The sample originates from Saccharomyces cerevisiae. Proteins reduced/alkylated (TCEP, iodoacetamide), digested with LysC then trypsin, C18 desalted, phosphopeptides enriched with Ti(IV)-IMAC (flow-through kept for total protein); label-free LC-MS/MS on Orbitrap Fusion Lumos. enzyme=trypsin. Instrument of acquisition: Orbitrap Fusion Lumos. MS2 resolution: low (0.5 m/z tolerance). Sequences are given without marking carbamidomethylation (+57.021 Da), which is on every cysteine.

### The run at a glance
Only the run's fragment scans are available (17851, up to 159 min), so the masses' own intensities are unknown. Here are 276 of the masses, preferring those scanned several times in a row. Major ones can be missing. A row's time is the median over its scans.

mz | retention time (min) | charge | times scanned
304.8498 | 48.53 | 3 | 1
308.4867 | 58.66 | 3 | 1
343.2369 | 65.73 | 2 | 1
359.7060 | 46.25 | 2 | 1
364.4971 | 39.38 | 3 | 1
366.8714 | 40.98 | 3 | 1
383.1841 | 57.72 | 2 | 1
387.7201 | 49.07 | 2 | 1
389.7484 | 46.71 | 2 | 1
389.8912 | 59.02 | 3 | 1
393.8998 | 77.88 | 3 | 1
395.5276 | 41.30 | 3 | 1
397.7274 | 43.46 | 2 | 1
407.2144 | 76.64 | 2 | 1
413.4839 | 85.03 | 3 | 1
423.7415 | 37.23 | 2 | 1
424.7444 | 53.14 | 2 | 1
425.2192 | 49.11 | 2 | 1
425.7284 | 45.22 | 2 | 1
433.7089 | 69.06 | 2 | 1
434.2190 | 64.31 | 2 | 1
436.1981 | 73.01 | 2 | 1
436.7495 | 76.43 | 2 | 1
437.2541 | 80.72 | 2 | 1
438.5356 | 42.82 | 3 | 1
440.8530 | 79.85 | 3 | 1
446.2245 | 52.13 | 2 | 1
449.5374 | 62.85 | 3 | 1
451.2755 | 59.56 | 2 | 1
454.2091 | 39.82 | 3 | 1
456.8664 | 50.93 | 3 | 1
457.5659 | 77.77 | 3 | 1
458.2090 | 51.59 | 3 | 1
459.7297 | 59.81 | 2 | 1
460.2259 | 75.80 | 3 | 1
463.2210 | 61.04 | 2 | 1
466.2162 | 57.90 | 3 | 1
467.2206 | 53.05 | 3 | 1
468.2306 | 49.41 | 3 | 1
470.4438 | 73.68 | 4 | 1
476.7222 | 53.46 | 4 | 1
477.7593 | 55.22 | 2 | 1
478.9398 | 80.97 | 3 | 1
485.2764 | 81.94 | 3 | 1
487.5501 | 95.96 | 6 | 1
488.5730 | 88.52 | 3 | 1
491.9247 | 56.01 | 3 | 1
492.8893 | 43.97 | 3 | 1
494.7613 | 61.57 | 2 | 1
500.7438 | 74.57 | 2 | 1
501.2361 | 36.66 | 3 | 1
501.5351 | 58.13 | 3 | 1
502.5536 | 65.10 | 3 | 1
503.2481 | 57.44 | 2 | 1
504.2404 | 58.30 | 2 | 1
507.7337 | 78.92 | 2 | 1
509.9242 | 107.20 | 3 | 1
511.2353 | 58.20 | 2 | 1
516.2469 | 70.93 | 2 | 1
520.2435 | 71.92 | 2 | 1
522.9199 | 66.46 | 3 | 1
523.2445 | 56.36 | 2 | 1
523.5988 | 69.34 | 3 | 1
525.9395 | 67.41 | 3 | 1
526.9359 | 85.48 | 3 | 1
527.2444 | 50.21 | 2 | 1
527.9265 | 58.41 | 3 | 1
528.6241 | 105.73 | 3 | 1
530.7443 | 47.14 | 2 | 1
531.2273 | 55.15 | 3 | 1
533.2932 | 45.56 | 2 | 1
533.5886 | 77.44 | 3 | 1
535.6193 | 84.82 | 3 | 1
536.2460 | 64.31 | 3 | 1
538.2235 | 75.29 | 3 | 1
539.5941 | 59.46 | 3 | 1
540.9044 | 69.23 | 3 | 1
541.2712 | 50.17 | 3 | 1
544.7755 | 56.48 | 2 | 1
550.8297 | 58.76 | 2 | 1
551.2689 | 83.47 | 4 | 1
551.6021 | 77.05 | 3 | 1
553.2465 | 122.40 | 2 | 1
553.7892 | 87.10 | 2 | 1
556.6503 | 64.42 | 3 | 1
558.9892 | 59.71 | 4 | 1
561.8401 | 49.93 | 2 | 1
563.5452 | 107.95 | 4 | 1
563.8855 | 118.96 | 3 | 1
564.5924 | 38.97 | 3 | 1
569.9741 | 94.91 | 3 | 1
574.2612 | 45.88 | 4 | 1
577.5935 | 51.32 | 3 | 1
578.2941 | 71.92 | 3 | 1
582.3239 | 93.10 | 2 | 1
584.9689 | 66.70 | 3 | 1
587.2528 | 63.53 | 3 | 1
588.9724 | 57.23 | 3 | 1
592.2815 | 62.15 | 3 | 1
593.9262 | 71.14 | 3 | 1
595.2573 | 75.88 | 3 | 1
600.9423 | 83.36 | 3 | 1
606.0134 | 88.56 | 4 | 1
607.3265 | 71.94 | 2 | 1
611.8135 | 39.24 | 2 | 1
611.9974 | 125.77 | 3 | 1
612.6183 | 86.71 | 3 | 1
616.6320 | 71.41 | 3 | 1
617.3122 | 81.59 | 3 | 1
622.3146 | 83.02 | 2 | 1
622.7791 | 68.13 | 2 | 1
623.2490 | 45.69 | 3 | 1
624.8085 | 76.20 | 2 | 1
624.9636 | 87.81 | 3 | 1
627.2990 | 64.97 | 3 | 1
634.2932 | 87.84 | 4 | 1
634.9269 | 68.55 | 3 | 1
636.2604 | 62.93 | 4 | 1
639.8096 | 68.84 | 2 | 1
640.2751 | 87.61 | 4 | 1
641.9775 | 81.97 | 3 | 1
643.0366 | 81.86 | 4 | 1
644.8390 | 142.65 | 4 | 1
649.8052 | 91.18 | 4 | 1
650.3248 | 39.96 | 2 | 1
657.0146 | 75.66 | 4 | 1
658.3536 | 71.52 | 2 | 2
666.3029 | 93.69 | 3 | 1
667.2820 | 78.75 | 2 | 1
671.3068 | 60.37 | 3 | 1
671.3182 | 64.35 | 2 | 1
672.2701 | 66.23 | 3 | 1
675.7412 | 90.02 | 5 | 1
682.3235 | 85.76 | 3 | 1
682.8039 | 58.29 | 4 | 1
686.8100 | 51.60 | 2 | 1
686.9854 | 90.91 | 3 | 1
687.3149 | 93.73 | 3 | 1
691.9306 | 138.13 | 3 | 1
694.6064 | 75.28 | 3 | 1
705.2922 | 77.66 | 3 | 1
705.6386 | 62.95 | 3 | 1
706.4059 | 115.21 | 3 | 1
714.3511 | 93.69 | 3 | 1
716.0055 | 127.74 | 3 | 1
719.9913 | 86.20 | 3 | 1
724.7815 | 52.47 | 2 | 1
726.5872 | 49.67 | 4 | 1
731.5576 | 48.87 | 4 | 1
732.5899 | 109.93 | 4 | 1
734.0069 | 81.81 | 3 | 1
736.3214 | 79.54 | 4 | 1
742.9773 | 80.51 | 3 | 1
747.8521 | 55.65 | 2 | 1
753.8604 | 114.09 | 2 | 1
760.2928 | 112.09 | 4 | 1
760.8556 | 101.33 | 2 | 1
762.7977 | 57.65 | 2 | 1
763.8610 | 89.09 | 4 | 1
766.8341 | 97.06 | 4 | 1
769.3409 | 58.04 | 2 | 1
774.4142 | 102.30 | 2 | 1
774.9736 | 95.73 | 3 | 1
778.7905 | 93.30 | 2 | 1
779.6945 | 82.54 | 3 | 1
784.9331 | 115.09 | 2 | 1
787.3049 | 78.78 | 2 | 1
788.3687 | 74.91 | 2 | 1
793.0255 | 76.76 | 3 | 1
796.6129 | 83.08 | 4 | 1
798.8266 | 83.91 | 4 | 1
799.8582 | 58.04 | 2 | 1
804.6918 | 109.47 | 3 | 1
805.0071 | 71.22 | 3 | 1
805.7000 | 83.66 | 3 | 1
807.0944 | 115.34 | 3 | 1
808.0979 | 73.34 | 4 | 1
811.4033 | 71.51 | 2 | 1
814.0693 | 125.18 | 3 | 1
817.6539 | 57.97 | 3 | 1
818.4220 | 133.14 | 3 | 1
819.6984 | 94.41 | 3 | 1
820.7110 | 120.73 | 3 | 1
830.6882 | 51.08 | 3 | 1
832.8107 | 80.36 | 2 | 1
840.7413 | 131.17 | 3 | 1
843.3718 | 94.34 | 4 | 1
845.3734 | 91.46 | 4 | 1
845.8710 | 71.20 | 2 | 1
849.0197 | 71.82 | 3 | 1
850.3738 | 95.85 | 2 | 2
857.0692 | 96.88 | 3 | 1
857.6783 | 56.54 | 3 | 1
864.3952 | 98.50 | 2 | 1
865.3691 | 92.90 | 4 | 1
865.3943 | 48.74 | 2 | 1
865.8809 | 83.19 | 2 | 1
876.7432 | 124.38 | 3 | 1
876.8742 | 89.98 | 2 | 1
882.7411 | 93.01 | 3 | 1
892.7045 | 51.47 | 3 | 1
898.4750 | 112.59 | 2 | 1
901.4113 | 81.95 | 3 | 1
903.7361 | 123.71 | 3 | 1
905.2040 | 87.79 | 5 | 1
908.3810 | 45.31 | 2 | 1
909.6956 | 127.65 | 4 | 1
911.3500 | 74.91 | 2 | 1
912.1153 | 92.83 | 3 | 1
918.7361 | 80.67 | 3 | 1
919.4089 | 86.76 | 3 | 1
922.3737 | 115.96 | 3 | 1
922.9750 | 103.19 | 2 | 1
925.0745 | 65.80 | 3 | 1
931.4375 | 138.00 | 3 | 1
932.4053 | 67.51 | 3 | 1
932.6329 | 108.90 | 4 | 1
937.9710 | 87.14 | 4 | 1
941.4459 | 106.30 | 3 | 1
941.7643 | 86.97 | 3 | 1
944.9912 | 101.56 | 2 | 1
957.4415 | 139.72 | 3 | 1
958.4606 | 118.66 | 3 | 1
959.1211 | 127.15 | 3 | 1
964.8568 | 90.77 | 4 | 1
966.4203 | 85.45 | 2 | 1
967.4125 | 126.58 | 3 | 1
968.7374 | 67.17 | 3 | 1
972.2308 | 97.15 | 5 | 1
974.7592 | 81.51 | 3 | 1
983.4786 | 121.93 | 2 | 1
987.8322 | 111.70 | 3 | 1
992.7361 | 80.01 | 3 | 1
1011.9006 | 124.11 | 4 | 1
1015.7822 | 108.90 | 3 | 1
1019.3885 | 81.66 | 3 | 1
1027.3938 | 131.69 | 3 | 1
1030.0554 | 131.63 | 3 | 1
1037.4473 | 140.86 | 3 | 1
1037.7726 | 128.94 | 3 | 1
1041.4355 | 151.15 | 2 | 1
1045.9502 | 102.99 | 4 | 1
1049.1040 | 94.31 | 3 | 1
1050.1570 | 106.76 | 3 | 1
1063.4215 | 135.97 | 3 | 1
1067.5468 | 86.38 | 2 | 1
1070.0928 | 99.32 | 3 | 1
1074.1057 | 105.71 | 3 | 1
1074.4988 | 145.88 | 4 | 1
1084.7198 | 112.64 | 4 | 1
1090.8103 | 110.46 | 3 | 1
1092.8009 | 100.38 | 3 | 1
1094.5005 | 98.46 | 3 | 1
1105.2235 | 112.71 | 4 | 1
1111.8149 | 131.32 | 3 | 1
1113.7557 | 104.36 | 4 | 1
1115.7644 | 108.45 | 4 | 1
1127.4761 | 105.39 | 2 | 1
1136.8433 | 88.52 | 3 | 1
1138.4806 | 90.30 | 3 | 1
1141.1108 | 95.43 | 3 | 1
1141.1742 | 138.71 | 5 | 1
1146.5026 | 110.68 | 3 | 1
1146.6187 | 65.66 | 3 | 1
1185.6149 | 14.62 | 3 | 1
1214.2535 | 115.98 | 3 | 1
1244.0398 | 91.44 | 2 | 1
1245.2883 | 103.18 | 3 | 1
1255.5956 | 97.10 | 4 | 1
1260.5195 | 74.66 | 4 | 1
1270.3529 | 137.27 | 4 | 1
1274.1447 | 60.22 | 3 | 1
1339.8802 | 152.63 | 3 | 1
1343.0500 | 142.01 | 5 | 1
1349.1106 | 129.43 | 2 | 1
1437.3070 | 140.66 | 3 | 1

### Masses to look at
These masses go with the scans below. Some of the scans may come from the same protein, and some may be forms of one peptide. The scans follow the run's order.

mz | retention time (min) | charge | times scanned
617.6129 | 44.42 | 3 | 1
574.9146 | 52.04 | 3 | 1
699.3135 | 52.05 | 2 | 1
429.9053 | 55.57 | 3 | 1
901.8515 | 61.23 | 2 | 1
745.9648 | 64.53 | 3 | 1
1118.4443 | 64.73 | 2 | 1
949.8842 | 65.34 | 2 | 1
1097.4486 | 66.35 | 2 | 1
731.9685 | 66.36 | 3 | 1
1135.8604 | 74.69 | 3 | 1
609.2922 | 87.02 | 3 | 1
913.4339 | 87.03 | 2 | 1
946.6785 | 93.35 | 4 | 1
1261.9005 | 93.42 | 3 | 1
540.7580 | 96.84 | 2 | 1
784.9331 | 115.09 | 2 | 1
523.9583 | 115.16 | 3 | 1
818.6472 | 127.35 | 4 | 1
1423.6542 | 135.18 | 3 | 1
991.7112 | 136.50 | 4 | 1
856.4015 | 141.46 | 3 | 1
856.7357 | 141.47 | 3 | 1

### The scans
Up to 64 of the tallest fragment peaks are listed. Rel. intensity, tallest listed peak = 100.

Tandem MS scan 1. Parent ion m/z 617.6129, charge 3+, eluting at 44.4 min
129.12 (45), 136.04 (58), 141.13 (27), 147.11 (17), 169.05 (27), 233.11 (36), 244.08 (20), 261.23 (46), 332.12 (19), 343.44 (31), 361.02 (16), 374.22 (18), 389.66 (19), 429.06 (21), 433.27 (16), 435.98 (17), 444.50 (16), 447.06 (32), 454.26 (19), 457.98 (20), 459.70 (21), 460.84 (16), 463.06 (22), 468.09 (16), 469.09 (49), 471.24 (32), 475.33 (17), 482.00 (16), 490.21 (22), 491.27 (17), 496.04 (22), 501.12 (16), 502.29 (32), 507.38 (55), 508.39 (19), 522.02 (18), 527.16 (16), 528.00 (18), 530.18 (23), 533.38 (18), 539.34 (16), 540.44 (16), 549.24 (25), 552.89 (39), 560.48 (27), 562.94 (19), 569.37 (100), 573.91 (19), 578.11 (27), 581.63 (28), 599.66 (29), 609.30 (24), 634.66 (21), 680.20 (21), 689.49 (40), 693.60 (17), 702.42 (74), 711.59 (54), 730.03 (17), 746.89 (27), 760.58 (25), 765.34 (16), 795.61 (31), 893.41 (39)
Potential peptides:
* YPAPGTS(ph)PSHNEGNSKK - 70%
* YPAPGT(ph)SPSHNEGNSKK - 15%
* YPAPGTSPS(ph)HNEGNSKK - 10%
Source protein: EH domain-containing and endocytosis protein 1 (EDE1, P34216)
Fragment assignments (best match): 147.11 y1, 533.38 y5, 549.24 y10^2, 760.58 y14^2, 507.38 y14^3, 261.23 b2, 332.12 b3, 429.06 b4, 129.12 y1-H2O, 233.11 a2, 711.59 y13^2 or y14-H3PO4^2, 795.61 y16-H3PO4^2 or y15^2, 136.04 imm(Y)

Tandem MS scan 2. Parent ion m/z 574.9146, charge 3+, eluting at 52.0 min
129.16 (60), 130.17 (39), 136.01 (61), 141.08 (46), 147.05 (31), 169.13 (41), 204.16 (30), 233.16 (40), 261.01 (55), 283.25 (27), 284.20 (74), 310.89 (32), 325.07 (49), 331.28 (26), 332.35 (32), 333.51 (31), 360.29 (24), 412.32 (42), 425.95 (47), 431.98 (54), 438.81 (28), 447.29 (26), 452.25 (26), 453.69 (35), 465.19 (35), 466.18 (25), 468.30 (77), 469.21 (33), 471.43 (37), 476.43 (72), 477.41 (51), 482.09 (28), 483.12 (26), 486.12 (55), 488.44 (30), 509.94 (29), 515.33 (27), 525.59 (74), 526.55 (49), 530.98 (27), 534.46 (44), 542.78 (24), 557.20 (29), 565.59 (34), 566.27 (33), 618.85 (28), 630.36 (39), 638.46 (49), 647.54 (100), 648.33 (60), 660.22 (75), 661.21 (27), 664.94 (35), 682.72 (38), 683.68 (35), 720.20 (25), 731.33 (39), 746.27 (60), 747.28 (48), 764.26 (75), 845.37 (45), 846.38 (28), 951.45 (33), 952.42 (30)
Potential peptides:
* YPAPGTSPS(ph)HNEGNSK - 65%
* YPAPGTS(ph)PSHNEGNSK - 15%
* YPAPGTSPSHNEGNS(ph)K - 15%
Source protein: EH domain-containing and endocytosis protein 1 (EDE1, P34216)
Fragment assignments (best match): 147.05 y1, 534.46 y5, 525.59 y9^2, 488.44 y14^3, 261.01 b2, 486.12 b5, 660.22 b12^2, 233.16 a2, 136.01 imm(Y)

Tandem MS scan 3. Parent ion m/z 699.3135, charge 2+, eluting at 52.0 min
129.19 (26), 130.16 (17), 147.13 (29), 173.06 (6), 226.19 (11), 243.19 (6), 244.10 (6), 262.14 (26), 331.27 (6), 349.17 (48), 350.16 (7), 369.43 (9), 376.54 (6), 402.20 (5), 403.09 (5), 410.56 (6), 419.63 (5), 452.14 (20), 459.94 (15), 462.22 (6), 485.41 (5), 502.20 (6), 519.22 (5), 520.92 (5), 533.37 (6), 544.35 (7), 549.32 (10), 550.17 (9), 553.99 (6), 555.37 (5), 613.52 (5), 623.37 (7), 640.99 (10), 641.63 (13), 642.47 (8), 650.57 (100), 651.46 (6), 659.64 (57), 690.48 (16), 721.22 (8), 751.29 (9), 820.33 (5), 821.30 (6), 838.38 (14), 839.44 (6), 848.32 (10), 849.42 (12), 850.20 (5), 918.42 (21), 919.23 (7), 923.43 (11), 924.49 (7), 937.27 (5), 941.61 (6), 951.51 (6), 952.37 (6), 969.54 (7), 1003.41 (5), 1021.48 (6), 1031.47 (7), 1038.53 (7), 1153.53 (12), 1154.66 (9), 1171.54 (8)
Potential peptides:
* (pyro)-QTRT(ph)GNQSISDK - 90%
* (pyro)-QT(ph)RTGNQSISDK - 10%
Source protein: Epsin-2 (ENT2, Q05785)
Fragment assignments (best match): 147.13 y1, 262.14 y2, 349.17 y3, 462.22 y4, 549.32 y5, 848.32 y8, 550.17 b4, 721.22 b6, 849.42 b7, 129.19 y1-H2O, 244.10 y2-H2O, 544.35 y10-H3PO4^2, 452.14 b4-H3PO4, 623.37 b6-H3PO4, 751.29 b7-H3PO4, 838.38 b8-H3PO4, 918.42 b8-H2O, 951.51 b9-H3PO4, 1031.47 b9-H2O, 1038.53 b10-H3PO4, 1153.53 b11-H3PO4, 821.30 a7, 1021.48 a9, 650.57 precursor-H3PO4^2, 690.48 precursor-H2O^2, 350.16 y3 13C, 839.44 b8-H3PO4 13C, 919.23 b8-H2O 13C, 1154.66 b11-H3PO4 13C

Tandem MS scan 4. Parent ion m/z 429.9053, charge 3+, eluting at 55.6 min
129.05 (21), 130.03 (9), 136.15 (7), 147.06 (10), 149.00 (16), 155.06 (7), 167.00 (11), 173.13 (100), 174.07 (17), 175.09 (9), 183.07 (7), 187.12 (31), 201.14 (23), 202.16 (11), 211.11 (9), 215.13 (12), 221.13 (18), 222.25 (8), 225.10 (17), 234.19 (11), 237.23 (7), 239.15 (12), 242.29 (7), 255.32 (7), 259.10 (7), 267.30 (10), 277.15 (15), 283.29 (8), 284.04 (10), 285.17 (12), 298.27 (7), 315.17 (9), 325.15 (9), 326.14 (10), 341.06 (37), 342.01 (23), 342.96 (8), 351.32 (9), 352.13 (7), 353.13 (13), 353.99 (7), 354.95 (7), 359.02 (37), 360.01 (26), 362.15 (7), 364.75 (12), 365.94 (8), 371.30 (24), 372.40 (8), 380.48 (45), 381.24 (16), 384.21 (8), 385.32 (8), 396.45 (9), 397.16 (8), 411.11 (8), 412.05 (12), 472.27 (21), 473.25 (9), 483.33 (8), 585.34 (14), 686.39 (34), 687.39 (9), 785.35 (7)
Potential peptides:
* SLNSTVTITHSK - 99%
Source protein: C-1-tetrahydrofolate synthase, cytoplasmic (ADE3, P07245)
Fragment assignments: 147.06 y1, 234.19 y2, 371.30 y3, 472.27 y4, 585.34 y5, 686.39 y6, 785.35 y7, 201.14 b2, 315.17 b3, 183.07 b2-H2O, 173.13 a2, 384.21 b4-H2O or y7-H2O^2, 372.40 y3 13C, 473.25 y4 13C, 687.39 y6 13C

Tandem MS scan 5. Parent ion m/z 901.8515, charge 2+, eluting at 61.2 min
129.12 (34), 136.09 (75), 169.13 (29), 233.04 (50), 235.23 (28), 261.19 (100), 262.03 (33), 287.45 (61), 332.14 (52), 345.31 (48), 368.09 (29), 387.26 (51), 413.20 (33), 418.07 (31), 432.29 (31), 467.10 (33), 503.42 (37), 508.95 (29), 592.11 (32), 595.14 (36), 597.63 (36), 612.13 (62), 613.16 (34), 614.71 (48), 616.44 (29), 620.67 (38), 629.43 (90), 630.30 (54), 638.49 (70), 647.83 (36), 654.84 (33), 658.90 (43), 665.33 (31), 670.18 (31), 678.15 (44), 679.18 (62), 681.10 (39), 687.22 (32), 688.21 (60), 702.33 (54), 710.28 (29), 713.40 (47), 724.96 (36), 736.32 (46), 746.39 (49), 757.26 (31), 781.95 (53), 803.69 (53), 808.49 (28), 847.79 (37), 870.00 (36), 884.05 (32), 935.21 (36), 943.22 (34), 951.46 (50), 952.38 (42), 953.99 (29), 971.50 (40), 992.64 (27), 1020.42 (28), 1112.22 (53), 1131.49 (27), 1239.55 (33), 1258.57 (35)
Potential peptides:
* YPAPGTS(ph)PSHNEGNS(ph)K - 80%
* YPAPGT(ph)SPSHNEGNS(ph)K - 15%
Source protein: EH domain-containing and endocytosis protein 1 (EDE1, P34216)
Fragment assignments (best match): 952.38 y8, 261.19 b2, 332.14 b3, 129.12 y1-H2O, 387.26 y4-H3PO4, 710.28 y6-H2O, 951.46 y9-H3PO4, 233.04 a2, 736.32 b7-H2O or y13^2

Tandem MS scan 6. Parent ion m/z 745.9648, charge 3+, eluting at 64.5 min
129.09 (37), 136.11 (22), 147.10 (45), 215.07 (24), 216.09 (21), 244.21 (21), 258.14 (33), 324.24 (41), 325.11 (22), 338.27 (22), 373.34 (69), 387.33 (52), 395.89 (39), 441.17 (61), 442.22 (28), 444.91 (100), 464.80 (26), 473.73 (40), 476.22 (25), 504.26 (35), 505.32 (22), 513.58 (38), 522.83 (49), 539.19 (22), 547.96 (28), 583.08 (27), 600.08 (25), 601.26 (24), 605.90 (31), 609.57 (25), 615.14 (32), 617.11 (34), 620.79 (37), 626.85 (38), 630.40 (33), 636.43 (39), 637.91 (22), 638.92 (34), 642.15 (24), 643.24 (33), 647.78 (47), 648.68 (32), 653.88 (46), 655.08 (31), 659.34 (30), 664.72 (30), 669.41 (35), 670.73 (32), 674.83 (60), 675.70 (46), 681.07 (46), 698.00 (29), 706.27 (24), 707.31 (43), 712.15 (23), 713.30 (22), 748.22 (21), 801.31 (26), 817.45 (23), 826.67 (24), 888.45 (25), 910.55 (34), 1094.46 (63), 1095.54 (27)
Potential peptides:
* T(ph)RSNPHDSS(ph)PSYQDDLEK - 80%
* T(ph)RSNPHDS(ph)SPSYQDDLEK - 10%
Source protein: Epsin-2 (ENT2, Q05785)
Fragment assignments (best match): 147.10 y1, 504.26 y4, 910.55 y7, 1094.46 y9, 547.96 y9^2, 674.83 y11^2, 539.19 b4, 636.43 b5, 387.33 b6^2, 888.45 b7, 444.91 b7^2, 129.09 y1-H2O, 441.17 b4-H3PO4, 395.89 b7-H3PO4^2, 522.83 b9-H3PO4^2, 464.80 b12-H3PO4^3, 338.27 b6-H3PO4^2 or b2, 136.11 imm(Y), 1095.54 y9 13C

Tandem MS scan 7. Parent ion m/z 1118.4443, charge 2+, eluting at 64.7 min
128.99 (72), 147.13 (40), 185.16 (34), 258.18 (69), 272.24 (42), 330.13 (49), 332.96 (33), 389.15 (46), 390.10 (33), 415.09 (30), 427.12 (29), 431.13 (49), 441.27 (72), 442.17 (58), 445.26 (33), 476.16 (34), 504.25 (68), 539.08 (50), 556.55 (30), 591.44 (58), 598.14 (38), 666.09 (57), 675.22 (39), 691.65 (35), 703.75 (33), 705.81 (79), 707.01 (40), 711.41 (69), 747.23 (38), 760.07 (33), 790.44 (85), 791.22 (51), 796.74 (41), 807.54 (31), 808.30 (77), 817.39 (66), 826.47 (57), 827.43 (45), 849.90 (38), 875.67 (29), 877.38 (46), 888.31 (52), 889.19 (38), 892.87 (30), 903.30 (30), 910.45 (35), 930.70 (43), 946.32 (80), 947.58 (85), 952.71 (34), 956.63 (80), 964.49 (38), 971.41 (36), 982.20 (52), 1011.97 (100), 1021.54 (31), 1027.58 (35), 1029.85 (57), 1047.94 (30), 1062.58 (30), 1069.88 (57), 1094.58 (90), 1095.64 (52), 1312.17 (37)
Potential peptides:
* TRSNPHDS(ph)S(ph)PSYQDDLEK - 30%
* TRSNPHDSS(ph)PS(ph)YQDDLEK - 15%
* TRS(ph)NPHDSS(ph)PSYQDDLEK - 15%
* T(ph)RSNPHDSS(ph)PSYQDDLEK - 10%
* anything else - 30%
Source protein: Epsin-2 (ENT2, Q05785), if the peptide is right
Fragment assignments (best match): 147.13 y1, 389.15 y3, 504.25 y4, 747.23 y6, 910.45 y7, 1094.58 y9, 946.32 y15^2, 258.18 b2, 808.30 b7, 441.27 b4-H2O, 790.44 b7-H2O, 877.38 b8-H3PO4, 875.67 b15-H3PO4^2, 1069.88 precursor-H3PO4^2, 1095.64 y9 13C

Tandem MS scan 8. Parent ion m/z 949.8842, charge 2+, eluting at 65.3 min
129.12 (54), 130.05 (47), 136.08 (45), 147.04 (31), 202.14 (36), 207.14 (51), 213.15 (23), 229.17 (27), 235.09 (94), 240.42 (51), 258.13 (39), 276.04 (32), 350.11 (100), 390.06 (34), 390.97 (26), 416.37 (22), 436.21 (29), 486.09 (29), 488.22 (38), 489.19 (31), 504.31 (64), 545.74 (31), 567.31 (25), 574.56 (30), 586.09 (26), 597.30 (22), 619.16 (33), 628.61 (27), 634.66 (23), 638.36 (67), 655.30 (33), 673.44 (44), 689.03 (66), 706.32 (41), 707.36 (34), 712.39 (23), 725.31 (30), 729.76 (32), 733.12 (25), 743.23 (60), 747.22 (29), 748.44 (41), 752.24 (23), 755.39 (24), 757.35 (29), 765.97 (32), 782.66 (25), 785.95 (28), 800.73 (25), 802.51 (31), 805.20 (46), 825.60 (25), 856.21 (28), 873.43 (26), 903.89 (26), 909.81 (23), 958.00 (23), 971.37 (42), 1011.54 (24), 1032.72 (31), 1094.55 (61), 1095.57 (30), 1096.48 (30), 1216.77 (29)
Potential peptides:
* SNPHDSS(ph)PSYQDDLEK - 90%
Source protein: Epsin-2 (ENT2, Q05785)
Fragment assignments: 147.04 y1, 504.31 y4, 1094.55 y9, 202.14 b2, 436.21 b4, 638.36 b6, 805.20 b7, 129.12 y1-H2O, 971.37 b9-H2O, 800.73 y13^2 or y14-H3PO4^2, 136.08 imm(Y), 1095.57 y9 13C

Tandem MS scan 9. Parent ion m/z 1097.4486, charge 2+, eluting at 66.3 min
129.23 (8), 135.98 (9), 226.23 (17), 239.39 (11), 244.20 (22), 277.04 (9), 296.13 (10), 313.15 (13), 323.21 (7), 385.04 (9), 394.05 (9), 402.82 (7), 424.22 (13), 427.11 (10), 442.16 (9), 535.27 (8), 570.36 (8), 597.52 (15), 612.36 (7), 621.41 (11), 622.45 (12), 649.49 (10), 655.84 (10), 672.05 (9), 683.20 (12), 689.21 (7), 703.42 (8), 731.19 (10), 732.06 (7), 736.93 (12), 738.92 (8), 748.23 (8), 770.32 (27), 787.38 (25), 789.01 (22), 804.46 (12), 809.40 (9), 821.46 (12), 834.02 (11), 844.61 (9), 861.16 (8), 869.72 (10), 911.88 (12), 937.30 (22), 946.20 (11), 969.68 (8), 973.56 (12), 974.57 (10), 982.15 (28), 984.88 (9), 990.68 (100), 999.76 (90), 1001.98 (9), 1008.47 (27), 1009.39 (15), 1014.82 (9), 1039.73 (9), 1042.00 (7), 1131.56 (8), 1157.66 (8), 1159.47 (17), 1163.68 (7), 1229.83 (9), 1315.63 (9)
Potential peptides:
* RANSNEDGESVSS(ph)IQES(ph)PK - 60%
* RANSNEDGESVS(ph)SIQES(ph)PK - 35%
Source protein: EH domain-containing and endocytosis protein 1 (EDE1, P34216)
Fragment assignments (best match): 244.20 y2, 787.38 b7, 844.61 b8, 973.56 b9, 1159.47 b11, 226.23 y2-H2O, 313.15 y3-H3PO4, 442.16 y4-H3PO4, 570.36 y5-H3PO4, 937.30 y8-H3PO4, 770.32 b7-NH3, 1315.63 b13-H3PO4, 1131.56 a11, 129.23 a1 or y1-H2O

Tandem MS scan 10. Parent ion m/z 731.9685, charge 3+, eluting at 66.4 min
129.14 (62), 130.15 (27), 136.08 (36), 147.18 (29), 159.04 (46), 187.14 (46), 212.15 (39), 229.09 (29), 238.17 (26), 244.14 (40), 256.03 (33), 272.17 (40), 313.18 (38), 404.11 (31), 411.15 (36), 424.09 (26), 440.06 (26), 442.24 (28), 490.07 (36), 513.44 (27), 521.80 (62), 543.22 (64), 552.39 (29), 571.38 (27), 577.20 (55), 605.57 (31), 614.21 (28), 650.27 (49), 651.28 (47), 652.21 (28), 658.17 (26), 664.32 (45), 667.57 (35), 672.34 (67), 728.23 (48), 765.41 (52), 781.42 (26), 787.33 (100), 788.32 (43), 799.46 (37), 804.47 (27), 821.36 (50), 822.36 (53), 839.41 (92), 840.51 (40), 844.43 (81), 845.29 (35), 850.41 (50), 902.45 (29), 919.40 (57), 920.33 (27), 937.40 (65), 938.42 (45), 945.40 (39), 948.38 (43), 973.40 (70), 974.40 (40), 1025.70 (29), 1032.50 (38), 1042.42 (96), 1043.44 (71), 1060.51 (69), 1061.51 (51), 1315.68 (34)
Potential peptides:
* RANSNEDGESVSS(ph)IQES(ph)PK - 65%
* RANSNEDGESVS(ph)SIQES(ph)PK - 35%
Source protein: EH domain-containing and endocytosis protein 1 (EDE1, P34216)
Fragment assignments (best match): 147.18 y1, 244.14 y2, 411.15 y3, 781.42 y6, 948.38 y7, 543.22 b5, 272.17 b5^2, 672.34 b6, 787.33 b7, 844.43 b8, 973.40 b9, 1060.51 b10, 313.18 y3-H3PO4, 442.24 y4-H3PO4, 850.41 y7-H3PO4, 937.40 y8-H3PO4, 571.38 b11-H2O^2, 658.17 b13-H3PO4^2, 129.14 a1 or y1-H2O, 788.32 b7 13C, 845.29 b8 13C, 938.42 y8-H3PO4 13C, 974.40 b9 13C, 1061.51 b10 13C

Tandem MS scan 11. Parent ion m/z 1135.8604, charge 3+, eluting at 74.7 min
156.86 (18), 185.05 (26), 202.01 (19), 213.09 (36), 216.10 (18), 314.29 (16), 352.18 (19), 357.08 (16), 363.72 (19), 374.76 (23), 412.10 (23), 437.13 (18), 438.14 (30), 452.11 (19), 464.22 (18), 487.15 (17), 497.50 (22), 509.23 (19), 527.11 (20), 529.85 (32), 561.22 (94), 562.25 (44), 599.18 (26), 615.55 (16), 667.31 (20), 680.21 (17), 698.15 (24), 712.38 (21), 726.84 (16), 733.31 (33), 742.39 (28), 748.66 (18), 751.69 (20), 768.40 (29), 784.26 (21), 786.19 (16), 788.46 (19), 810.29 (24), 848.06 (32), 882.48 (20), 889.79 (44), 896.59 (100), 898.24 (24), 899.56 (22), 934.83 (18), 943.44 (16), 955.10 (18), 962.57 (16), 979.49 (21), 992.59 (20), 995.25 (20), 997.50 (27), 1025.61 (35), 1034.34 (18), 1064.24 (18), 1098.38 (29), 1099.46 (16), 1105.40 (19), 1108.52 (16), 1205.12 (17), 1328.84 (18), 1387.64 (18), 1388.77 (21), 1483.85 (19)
Potential peptides:
* VLENSTTT(ph)PSTAGPSSTPNPSSNTTPTHPTSEK - 25%
* VLENSTTTPS(ph)TAGPSSTPNPSSNTTPTHPTSEK - 10%
* VLENSTTTPSTAGPSST(ph)PNPSSNTTPTHPTSEK - 10%
* VLENSTTTPST(ph)AGPSSTPNPSSNTTPTHPTSEK - 10%
* anything else - 45%
Source protein: Nitrogen permease regulator 2 (NPR2, P39923), if the peptide is right
Fragment assignments (best match): 464.22 y4, 561.22 y5, 698.15 y6, 896.59 y8, 997.50 y9, 742.39 y14^2, 848.06 y16^2, 1034.34 y20^2, 213.09 b2, 1205.12 b24^2, 680.21 y6-H2O, 979.49 y9-H2O, 438.14 b4-H2O, 1105.40 b23-H3PO4^2, 185.05 a2, 314.29 a3, 898.24 y17^2 or a8, 1098.38 y10 or y22^2, 1483.85 y30-H3PO4^2 or y14, 562.25 y5 13C

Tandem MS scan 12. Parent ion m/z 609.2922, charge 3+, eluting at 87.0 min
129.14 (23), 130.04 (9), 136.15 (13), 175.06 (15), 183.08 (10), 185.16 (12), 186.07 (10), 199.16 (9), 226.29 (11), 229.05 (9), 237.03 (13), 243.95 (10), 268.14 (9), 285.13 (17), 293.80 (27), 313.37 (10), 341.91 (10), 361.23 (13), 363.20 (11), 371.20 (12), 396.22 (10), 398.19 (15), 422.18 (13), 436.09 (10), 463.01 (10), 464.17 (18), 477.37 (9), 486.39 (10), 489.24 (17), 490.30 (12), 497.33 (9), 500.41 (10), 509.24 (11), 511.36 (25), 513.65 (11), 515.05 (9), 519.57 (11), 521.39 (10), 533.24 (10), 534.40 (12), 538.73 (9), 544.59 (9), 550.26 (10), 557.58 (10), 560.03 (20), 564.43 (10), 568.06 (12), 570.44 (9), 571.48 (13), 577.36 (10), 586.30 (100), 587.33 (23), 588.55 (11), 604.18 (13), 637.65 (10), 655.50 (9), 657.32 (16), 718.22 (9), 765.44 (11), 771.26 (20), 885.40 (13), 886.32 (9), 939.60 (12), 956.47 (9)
Potential peptides:
* SQSLTSS(ph)VANNAPQSVR - 45%
* S(ph)QSLTSSVANNAPQSVR - 20%
* SQSLTS(ph)SVANNAPQSVR - 15%
* SQSLT(ph)SSVANNAPQSVR - 10%
Source protein: EH domain-containing and endocytosis protein 1 (EDE1, P34216)
Fragment assignments (best match): 175.06 y1, 361.23 y3, 489.24 y4, 586.30 y5, 657.32 y6, 885.40 y8, 956.47 y9, 655.50 y12^2, 604.18 b6, 771.26 b7, 285.13 b3-H2O, 398.19 b4-H2O, 422.18 b9-H3PO4^2, 587.33 y5 13C, 886.32 y8 13C

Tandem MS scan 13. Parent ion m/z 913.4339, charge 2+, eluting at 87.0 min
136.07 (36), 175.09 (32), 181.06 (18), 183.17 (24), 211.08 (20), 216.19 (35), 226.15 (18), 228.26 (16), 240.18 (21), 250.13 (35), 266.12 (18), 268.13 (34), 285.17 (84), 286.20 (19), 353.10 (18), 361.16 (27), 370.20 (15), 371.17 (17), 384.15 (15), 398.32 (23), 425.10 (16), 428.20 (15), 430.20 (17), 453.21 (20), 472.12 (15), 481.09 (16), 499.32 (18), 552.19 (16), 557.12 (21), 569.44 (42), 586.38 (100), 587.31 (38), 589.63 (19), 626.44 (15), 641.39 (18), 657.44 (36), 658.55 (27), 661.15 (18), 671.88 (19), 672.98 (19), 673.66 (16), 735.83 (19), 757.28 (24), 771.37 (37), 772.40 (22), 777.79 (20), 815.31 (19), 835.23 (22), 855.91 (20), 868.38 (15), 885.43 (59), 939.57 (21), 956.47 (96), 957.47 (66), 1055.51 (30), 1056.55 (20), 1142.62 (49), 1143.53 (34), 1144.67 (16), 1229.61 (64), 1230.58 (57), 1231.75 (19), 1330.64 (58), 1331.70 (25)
Potential peptides:
* SQS(ph)LTSSVANNAPQSVR - 80%
* S(ph)QSLTSSVANNAPQSVR - 15%
Source protein: EH domain-containing and endocytosis protein 1 (EDE1, P34216)
Fragment assignments (best match): 175.09 y1, 361.16 y3, 586.38 y5, 657.44 y6, 771.37 y7, 885.43 y8, 956.47 y9, 1055.51 y10, 1142.62 y11, 1229.61 y12, 1330.64 y13, 216.19 b2, 868.38 y8-NH3, 285.17 b3-H3PO4, 398.32 b4-H3PO4, 499.32 b5-H3PO4, 587.31 y5 13C, 1056.55 y10 13C, 1143.53 y11 13C, 1230.58 y12 13C, 1331.70 y13 13C

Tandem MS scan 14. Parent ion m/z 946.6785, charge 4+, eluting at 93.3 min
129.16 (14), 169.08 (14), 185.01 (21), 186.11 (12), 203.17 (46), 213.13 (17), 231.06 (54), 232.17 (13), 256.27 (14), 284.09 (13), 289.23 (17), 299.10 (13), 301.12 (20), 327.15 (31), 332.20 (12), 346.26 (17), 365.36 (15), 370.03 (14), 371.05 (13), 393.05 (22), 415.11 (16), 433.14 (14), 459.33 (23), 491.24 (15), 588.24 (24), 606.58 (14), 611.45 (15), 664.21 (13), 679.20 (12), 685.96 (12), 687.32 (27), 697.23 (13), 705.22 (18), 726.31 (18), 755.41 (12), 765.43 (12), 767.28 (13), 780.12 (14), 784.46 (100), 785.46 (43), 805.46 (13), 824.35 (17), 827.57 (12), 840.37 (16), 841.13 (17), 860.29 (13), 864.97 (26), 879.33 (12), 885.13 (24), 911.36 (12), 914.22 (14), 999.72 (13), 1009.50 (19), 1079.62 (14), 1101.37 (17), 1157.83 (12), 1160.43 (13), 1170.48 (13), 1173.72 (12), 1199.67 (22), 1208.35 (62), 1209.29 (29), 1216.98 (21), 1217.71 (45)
Potential peptides:
* TETT(ph)PDNVGQDIPVNAHSVHEECSSNTPVEINGR - 70%
* TETTPDNVGQDIPVNAHS(ph)VHEECSSNTPVEINGR - 10%
* anything else - 20%
Source protein: cAMP-dependent protein kinase type 3 (TPK3, P05986)
Fragment assignments (best match): 346.26 y3, 459.33 y4, 588.24 y5, 687.32 y6, 784.46 y7, 1173.72 y11, 231.06 b2, 332.20 b3, 767.28 y7-NH3, 213.13 b2-H2O, 415.11 b4-H3PO4, 840.37 b8-H3PO4, 203.17 a2, 697.23 a6, 1216.98 y22^2 or b22-H2O^2, 785.46 y7 13C

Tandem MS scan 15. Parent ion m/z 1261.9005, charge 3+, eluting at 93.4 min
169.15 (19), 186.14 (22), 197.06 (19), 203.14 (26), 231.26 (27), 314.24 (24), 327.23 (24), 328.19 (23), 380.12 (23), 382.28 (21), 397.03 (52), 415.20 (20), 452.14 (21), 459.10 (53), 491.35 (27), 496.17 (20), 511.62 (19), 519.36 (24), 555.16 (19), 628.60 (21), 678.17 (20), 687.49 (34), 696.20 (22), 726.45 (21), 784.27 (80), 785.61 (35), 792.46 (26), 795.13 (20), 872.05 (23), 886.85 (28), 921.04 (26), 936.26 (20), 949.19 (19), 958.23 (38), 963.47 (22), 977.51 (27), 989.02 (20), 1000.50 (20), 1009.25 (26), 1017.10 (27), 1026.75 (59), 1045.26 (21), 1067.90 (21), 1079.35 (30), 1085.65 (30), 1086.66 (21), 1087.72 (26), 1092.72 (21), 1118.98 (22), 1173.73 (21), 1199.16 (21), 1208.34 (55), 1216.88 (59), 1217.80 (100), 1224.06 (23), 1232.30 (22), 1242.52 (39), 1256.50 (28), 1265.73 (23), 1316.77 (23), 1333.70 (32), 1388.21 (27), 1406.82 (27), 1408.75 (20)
Potential peptides:
* TET(ph)TPDNVGQDIPVNAHSVHEECSSNTPVEINGR - 45%
* TETT(ph)PDNVGQDIPVNAHSVHEECSSNTPVEINGR - 25%
* T(ph)ETTPDNVGQDIPVNAHSVHEECSSNTPVEINGR - 15%
Source protein: cAMP-dependent protein kinase type 3 (TPK3, P05986)
Fragment assignments (best match): 459.10 y4, 687.49 y6, 784.27 y7, 1173.73 y11, 1333.70 y12, 958.23 y17^2, 1026.75 y18^2, 1216.88 y22^2, 231.26 b2, 1208.34 y22-H2O^2, 314.24 b3-H3PO4, 415.20 b4-H3PO4, 977.51 b9-H2O, 886.85 b17-H3PO4^2, 203.14 a2

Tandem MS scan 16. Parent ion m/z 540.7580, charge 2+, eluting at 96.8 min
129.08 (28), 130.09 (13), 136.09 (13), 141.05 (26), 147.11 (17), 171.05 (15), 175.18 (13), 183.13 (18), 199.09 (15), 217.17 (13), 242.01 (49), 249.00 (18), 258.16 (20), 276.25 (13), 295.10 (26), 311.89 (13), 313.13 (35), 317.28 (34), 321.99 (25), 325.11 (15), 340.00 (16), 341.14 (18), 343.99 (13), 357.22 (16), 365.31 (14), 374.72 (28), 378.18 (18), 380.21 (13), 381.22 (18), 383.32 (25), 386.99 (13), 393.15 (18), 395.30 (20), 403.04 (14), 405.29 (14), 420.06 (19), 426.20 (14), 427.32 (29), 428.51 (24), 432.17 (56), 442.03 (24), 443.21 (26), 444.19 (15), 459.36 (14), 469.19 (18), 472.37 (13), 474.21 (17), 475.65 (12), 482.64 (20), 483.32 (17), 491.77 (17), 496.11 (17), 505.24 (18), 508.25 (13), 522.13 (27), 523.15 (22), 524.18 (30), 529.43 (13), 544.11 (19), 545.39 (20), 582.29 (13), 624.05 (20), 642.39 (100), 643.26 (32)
Potential peptides: no confident match

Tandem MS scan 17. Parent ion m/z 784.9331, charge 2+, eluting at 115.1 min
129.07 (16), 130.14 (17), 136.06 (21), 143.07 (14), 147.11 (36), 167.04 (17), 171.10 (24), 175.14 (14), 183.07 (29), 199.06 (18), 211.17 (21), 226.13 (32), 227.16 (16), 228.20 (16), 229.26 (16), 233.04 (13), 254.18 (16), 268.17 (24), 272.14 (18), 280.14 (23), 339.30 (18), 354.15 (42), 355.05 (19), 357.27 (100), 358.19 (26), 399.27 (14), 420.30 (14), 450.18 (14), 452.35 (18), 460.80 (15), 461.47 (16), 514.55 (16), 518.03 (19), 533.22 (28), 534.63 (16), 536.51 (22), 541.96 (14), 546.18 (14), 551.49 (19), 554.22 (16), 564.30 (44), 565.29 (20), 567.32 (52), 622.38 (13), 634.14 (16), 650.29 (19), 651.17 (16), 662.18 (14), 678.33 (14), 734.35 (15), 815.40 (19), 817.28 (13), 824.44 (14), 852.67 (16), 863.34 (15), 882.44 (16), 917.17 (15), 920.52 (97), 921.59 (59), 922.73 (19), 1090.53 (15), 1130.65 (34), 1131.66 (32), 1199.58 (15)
Potential peptides:
* VATPS(ph)IPQQPIPLK - 70%
* VAT(ph)PSIPQQPIPLK - 30%
Source protein: EH domain-containing and endocytosis protein 1 (EDE1, P34216)
Fragment assignments (best match): 147.11 y1, 357.27 y3, 567.32 y5, 920.52 y8, 460.80 y8^2, 171.10 b2, 272.14 b3, 129.07 y1-H2O, 452.35 y4-H2O, 254.18 b3-H2O, 143.07 a2, 358.19 y3 13C, 921.59 y8 13C

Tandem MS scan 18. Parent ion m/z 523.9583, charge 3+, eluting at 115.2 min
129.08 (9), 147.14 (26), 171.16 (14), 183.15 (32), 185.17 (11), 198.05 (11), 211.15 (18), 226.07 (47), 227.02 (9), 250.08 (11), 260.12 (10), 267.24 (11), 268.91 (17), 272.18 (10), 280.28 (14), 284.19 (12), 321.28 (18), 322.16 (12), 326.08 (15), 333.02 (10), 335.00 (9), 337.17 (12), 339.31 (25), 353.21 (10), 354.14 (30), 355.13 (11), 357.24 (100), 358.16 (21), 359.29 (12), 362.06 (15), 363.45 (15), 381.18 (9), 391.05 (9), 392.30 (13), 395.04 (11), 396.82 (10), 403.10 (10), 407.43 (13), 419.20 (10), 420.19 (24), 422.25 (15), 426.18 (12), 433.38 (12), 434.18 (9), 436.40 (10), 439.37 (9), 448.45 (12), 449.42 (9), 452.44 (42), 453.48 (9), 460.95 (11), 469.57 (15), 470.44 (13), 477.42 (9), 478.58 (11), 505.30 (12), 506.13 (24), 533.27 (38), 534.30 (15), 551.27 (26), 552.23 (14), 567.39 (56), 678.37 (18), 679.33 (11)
Potential peptides:
* VATPS(ph)IPQQPIPLK as its M+1 isotope - 85%
* VAT(ph)PSIPQQPIPLK as its M+1 isotope - 15%
Source protein: EH domain-containing and endocytosis protein 1 (EDE1, P34216)
Fragment assignments (best match): 147.14 y1, 260.12 y2, 357.24 y3, 567.39 y5, 460.95 y8^2, 171.16 b2, 272.18 b3, 358.16 y3 13C

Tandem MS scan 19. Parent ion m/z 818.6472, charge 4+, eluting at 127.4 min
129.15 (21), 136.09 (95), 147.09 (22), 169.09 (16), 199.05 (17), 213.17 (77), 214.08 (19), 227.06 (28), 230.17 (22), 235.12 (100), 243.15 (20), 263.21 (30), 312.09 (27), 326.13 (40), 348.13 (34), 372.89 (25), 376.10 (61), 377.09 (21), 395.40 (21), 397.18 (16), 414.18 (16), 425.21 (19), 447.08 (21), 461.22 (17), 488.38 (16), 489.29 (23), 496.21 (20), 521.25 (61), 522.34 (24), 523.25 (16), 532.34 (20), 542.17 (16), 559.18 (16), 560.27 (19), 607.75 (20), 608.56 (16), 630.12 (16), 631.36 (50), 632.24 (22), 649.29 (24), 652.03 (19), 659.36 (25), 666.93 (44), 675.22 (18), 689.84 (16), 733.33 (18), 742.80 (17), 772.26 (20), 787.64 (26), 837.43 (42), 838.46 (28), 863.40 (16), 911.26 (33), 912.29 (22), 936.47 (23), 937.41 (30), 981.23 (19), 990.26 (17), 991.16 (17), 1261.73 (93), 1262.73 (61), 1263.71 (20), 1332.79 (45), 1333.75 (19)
Potential peptides:
* YVPDVTYTLCGT(ph)PDYIAPEVVSTKPYNK as its M+1 isotope - 50%
* YVPDVTYT(ph)LCGTPDYIAPEVVSTKPYNK as its M+1 isotope - 25%
* YVPDVT(ph)YTLCGTPDYIAPEVVSTKPYNK as its M+1 isotope - 10%
* YVPDVTY(ph)TLCGTPDYIAPEVVSTKPYNK as its M+1 isotope - 5%
Source protein: cAMP-dependent protein kinase type 3 (TPK3, P05986) (or a close relative)
Fragment assignments (best match): 147.09 y1, 521.25 y4, 649.29 y5, 837.43 y7, 936.47 y8, 1261.73 y11, 1332.79 y12, 666.93 y12^2, 911.26 y16^2, 607.75 y16^3, 263.21 b2, 675.22 b6, 129.15 y1-H2O, 243.15 y2-H2O, 981.23 y18-H3PO4^2, 235.12 a2, 631.36 y5-H2O or y11^2, 136.09 imm(Y), 522.34 y4 13C, 1262.73 y11 13C, 1333.75 y12 13C

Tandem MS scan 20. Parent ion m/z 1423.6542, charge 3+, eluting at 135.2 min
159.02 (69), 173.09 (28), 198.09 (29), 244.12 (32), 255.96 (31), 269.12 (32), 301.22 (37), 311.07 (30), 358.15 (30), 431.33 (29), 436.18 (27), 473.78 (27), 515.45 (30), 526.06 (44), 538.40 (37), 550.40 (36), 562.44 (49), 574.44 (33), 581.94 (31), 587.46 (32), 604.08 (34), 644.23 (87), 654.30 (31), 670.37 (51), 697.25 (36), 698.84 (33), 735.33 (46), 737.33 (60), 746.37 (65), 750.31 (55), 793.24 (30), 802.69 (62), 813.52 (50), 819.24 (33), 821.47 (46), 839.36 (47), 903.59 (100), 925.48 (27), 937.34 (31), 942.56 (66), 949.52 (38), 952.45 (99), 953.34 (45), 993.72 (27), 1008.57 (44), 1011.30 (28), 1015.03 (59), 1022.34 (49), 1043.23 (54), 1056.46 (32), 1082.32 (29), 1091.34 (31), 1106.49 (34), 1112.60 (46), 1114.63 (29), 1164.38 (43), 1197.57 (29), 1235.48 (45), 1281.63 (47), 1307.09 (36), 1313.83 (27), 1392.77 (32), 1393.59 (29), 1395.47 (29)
Potential peptides:
* DNTGNLSHIPGEWEAT(ph)PATASTDVLSNETTEVIEDGSTTK as its M+1 isotope - 25%
* DNTGNLSHIPGEWEATPATASTDVLSNET(ph)TEVIEDGSTTK as its M+1 isotope - 10%
* DNTGNLSHIPGEWEATPATASTDVLS(ph)NETTEVIEDGSTTK as its M+1 isotope - 10%
* anything else - 55%
Source protein: EH domain-containing and endocytosis protein 1 (EDE1, P34216), if the peptide is right
Fragment assignments (best match): 436.18 y4, 737.33 y7, 949.52 y9, 839.36 b8, 952.45 b9, 1106.49 b11, 1235.48 b12, 159.02 imm(W), 953.34 b9 13C

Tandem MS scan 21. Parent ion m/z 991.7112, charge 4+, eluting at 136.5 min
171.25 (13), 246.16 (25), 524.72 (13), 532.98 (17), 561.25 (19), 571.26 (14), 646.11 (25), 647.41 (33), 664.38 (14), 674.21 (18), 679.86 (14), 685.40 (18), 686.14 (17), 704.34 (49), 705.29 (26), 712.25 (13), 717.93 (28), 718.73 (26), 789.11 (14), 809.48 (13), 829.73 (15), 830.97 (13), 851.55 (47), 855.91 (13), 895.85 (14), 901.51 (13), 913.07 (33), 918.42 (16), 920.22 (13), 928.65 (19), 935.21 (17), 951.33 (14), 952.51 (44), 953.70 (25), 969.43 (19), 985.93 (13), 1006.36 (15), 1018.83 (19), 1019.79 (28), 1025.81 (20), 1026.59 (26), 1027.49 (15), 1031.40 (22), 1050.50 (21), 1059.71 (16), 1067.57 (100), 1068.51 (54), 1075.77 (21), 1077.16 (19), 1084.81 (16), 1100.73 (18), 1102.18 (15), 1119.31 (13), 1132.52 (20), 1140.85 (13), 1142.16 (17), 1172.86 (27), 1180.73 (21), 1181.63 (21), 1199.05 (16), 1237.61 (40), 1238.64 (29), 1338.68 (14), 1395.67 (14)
Potential peptides:
* QTRTGNQSIS(ph)DKYS(ph)DLNTLLATGTGIDTFGNTGEAR as its M+1 isotope - 10%
* QT(ph)RTGNQS(ph)ISDKYSDLNTLLATGTGIDTFGNTGEAR as its M+1 isotope - 10%
* QTRTGNQSISDKY(ph)S(ph)DLNTLLATGTGIDTFGNTGEAR as its M+1 isotope - 10%
* QTRT(ph)GNQS(ph)ISDKYSDLNTLLATGTGIDTFGNTGEAR as its M+1 isotope - 10%
* anything else - 60%
Source protein: Epsin-2 (ENT2, Q05785), if the peptide is right
Fragment assignments (best match): 246.16 y2, 647.41 y6, 704.34 y7, 851.55 y8, 952.51 y9, 1067.57 y10, 1180.73 y11, 1237.61 y12, 1338.68 y13, 1395.67 y14, 1119.31 y22^2, 1140.85 y31^3, 1142.16 b19^2, 1050.50 y10-NH3, 985.93 b17-H3PO4^2, 705.29 y7 13C, 953.70 y9 13C, 1068.51 y10 13C, 1238.64 y12 13C

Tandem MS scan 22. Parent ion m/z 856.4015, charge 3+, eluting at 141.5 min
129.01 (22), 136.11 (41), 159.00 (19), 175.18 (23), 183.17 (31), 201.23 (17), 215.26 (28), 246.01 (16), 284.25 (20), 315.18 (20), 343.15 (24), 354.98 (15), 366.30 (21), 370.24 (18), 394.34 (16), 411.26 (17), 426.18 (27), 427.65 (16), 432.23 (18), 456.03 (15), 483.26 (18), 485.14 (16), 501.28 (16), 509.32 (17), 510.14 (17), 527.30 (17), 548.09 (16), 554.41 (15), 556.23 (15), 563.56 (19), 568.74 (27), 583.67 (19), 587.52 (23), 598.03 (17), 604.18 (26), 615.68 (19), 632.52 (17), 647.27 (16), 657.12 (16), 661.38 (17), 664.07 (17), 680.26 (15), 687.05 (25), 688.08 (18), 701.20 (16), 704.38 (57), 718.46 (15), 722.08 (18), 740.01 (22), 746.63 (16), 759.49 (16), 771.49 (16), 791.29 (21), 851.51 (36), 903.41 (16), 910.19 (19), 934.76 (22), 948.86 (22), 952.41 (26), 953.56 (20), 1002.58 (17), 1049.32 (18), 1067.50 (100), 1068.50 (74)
Potential peptides:
* YSDLNT(ph)LLATGTGIDTFGNTGEAR - 30%
* YSDLNTLLAT(ph)GTGIDTFGNTGEAR - 20%
* YSDLNTLLATGT(ph)GIDTFGNTGEAR - 20%
* YS(ph)DLNTLLATGTGIDTFGNTGEAR - 20%
Source protein: Epsin-2 (ENT2, Q05785)
Fragment assignments (best match): 175.18 y1, 432.23 y4, 647.27 y6, 704.38 y7, 851.51 y8, 952.41 y9, 1067.50 y10, 366.30 b3, 759.49 b15-H3PO4^2, 136.11 imm(Y), 953.56 y9 13C

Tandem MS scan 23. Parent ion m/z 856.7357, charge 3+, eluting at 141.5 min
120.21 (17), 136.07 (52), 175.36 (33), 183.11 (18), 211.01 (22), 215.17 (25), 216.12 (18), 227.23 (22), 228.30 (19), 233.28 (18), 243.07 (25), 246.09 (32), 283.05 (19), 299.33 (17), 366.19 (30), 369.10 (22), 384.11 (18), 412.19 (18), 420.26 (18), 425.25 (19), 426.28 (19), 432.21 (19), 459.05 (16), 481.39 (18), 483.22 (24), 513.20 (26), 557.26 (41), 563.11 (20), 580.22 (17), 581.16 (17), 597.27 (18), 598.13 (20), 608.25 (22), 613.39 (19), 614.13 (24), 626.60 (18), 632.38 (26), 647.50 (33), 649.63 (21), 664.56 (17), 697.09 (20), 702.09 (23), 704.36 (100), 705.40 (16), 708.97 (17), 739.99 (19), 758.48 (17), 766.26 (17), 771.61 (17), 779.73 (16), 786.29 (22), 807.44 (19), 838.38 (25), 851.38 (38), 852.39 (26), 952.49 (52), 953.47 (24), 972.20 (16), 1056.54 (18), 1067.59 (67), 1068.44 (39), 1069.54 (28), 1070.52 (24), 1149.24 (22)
Potential peptides:
* YSDLNTLLAT(ph)GTGIDTFGNTGEAR as its M+1 isotope - 35%
* YSDLNTLLATGT(ph)GIDTFGNTGEAR as its M+1 isotope - 35%
* YSDLNT(ph)LLATGTGIDTFGNTGEAR as its M+1 isotope - 10%
* anything else - 20%
Source protein: Epsin-2 (ENT2, Q05785)
Fragment assignments (best match): 175.36 y1, 246.09 y2, 432.21 y4, 647.50 y6, 704.36 y7, 851.38 y8, 426.28 y8^2, 952.49 y9, 1067.59 y10, 366.19 b3, 807.44 b7, 739.99 y15-H3PO4^2, 702.09 b14-H3PO4^2, 120.21 imm(F), 136.07 imm(Y), 705.40 y7 13C, 852.39 y8 13C, 953.47 y9 13C, 1068.44 y10 13C

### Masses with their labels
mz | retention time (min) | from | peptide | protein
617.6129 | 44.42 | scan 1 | YPAPGTS(ph)PSHNEGNSKK (site uncertain) | EDE1
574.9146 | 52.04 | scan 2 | YPAPGTSPS(ph)HNEGNSK (site uncertain) | EDE1
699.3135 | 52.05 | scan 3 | (pyro)-QTRT(ph)GNQSISDK (site uncertain) | ENT2
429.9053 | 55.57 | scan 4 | SLNSTVTITHSK | ADE3
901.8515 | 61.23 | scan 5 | YPAPGTS(ph)PSHNEGNS(ph)K (site uncertain) | EDE1
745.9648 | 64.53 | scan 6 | T(ph)RSNPHDSS(ph)PSYQDDLEK (site uncertain) | ENT2
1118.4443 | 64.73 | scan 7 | TRSNPHDS(ph)S(ph)PSYQDDLEK (only a guess) | ENT2, if the peptide is right
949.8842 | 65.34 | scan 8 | SNPHDSS(ph)PSYQDDLEK | ENT2
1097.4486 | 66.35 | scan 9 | RANSNEDGESVSS(ph)IQES(ph)PK (site uncertain) | EDE1
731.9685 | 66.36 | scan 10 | RANSNEDGESVSS(ph)IQES(ph)PK (site uncertain) | EDE1
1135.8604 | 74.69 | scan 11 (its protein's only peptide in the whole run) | VLENSTTT(ph)PSTAGPSSTPNPSSNTTPTHPTSEK (only a guess) | NPR2, if the peptide is right (rests on one peptide)
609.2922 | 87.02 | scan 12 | SQSLTSS(ph)VANNAPQSVR (site uncertain) | EDE1
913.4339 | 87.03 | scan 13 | SQS(ph)LTSSVANNAPQSVR (site uncertain) | EDE1
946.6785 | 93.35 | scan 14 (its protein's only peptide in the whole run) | TETT(ph)PDNVGQDIPVNAHSVHEECSSNTPVEINGR (site uncertain) | TPK3 (rests on one peptide)
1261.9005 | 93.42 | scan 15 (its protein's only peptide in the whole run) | TET(ph)TPDNVGQDIPVNAHSVHEECSSNTPVEINGR (site uncertain) | TPK3 (rests on one peptide)
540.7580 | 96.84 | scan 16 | unlabelled | -
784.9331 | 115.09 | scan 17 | VATPS(ph)IPQQPIPLK (site uncertain) | EDE1
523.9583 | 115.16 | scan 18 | VATPS(ph)IPQQPIPLK as its M+1 isotope (site uncertain) | EDE1
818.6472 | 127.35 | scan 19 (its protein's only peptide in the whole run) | YVPDVTYTLCGT(ph)PDYIAPEVVSTKPYNK as its M+1 isotope (site uncertain) | TPK3 (or a close relative) (rests on one peptide)
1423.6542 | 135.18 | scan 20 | DNTGNLSHIPGEWEAT(ph)PATASTDVLSNETTEVIEDGSTTK as its M+1 isotope (only a guess) | EDE1, if the peptide is right
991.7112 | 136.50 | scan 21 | QTRTGNQSIS(ph)DKYS(ph)DLNTLLATGTGIDTFGNTGEAR as its M+1 isotope (only a guess) | ENT2, if the peptide is right
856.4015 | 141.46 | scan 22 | YSDLNT(ph)LLATGTGIDTFGNTGEAR (site uncertain) | ENT2
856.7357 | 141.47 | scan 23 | YSDLNTLLAT(ph)GTGIDTFGNTGEAR as its M+1 isotope (site uncertain) | ENT2

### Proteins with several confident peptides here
- Scans 1, 2, 5, 9, 10, 12, 13, 17 and 18: 5 peptides of EH domain-containing and endocytosis protein 1 (EDE1, P34216). These scans cover residues 1006-1022, 1084-1102, 1173-1189 and 1305-1318 of its 1381 residues. Scan 20 may belong here too.
- Scans 3, 6, 8, 22 and 23: 4 peptides of Epsin-2 (ENT2, Q05785). These scans cover residues 165-182 and 427-462 of its 613 residues. Scans 7 and 21 may belong here too.
- Scans 14, 15 and 19: 2 peptides of cAMP-dependent protein kinase type 3 (TPK3, P05986). These scans cover residues 20-53 and 235-262 of its 398 residues. 1 of the peptides could also come from a close relative.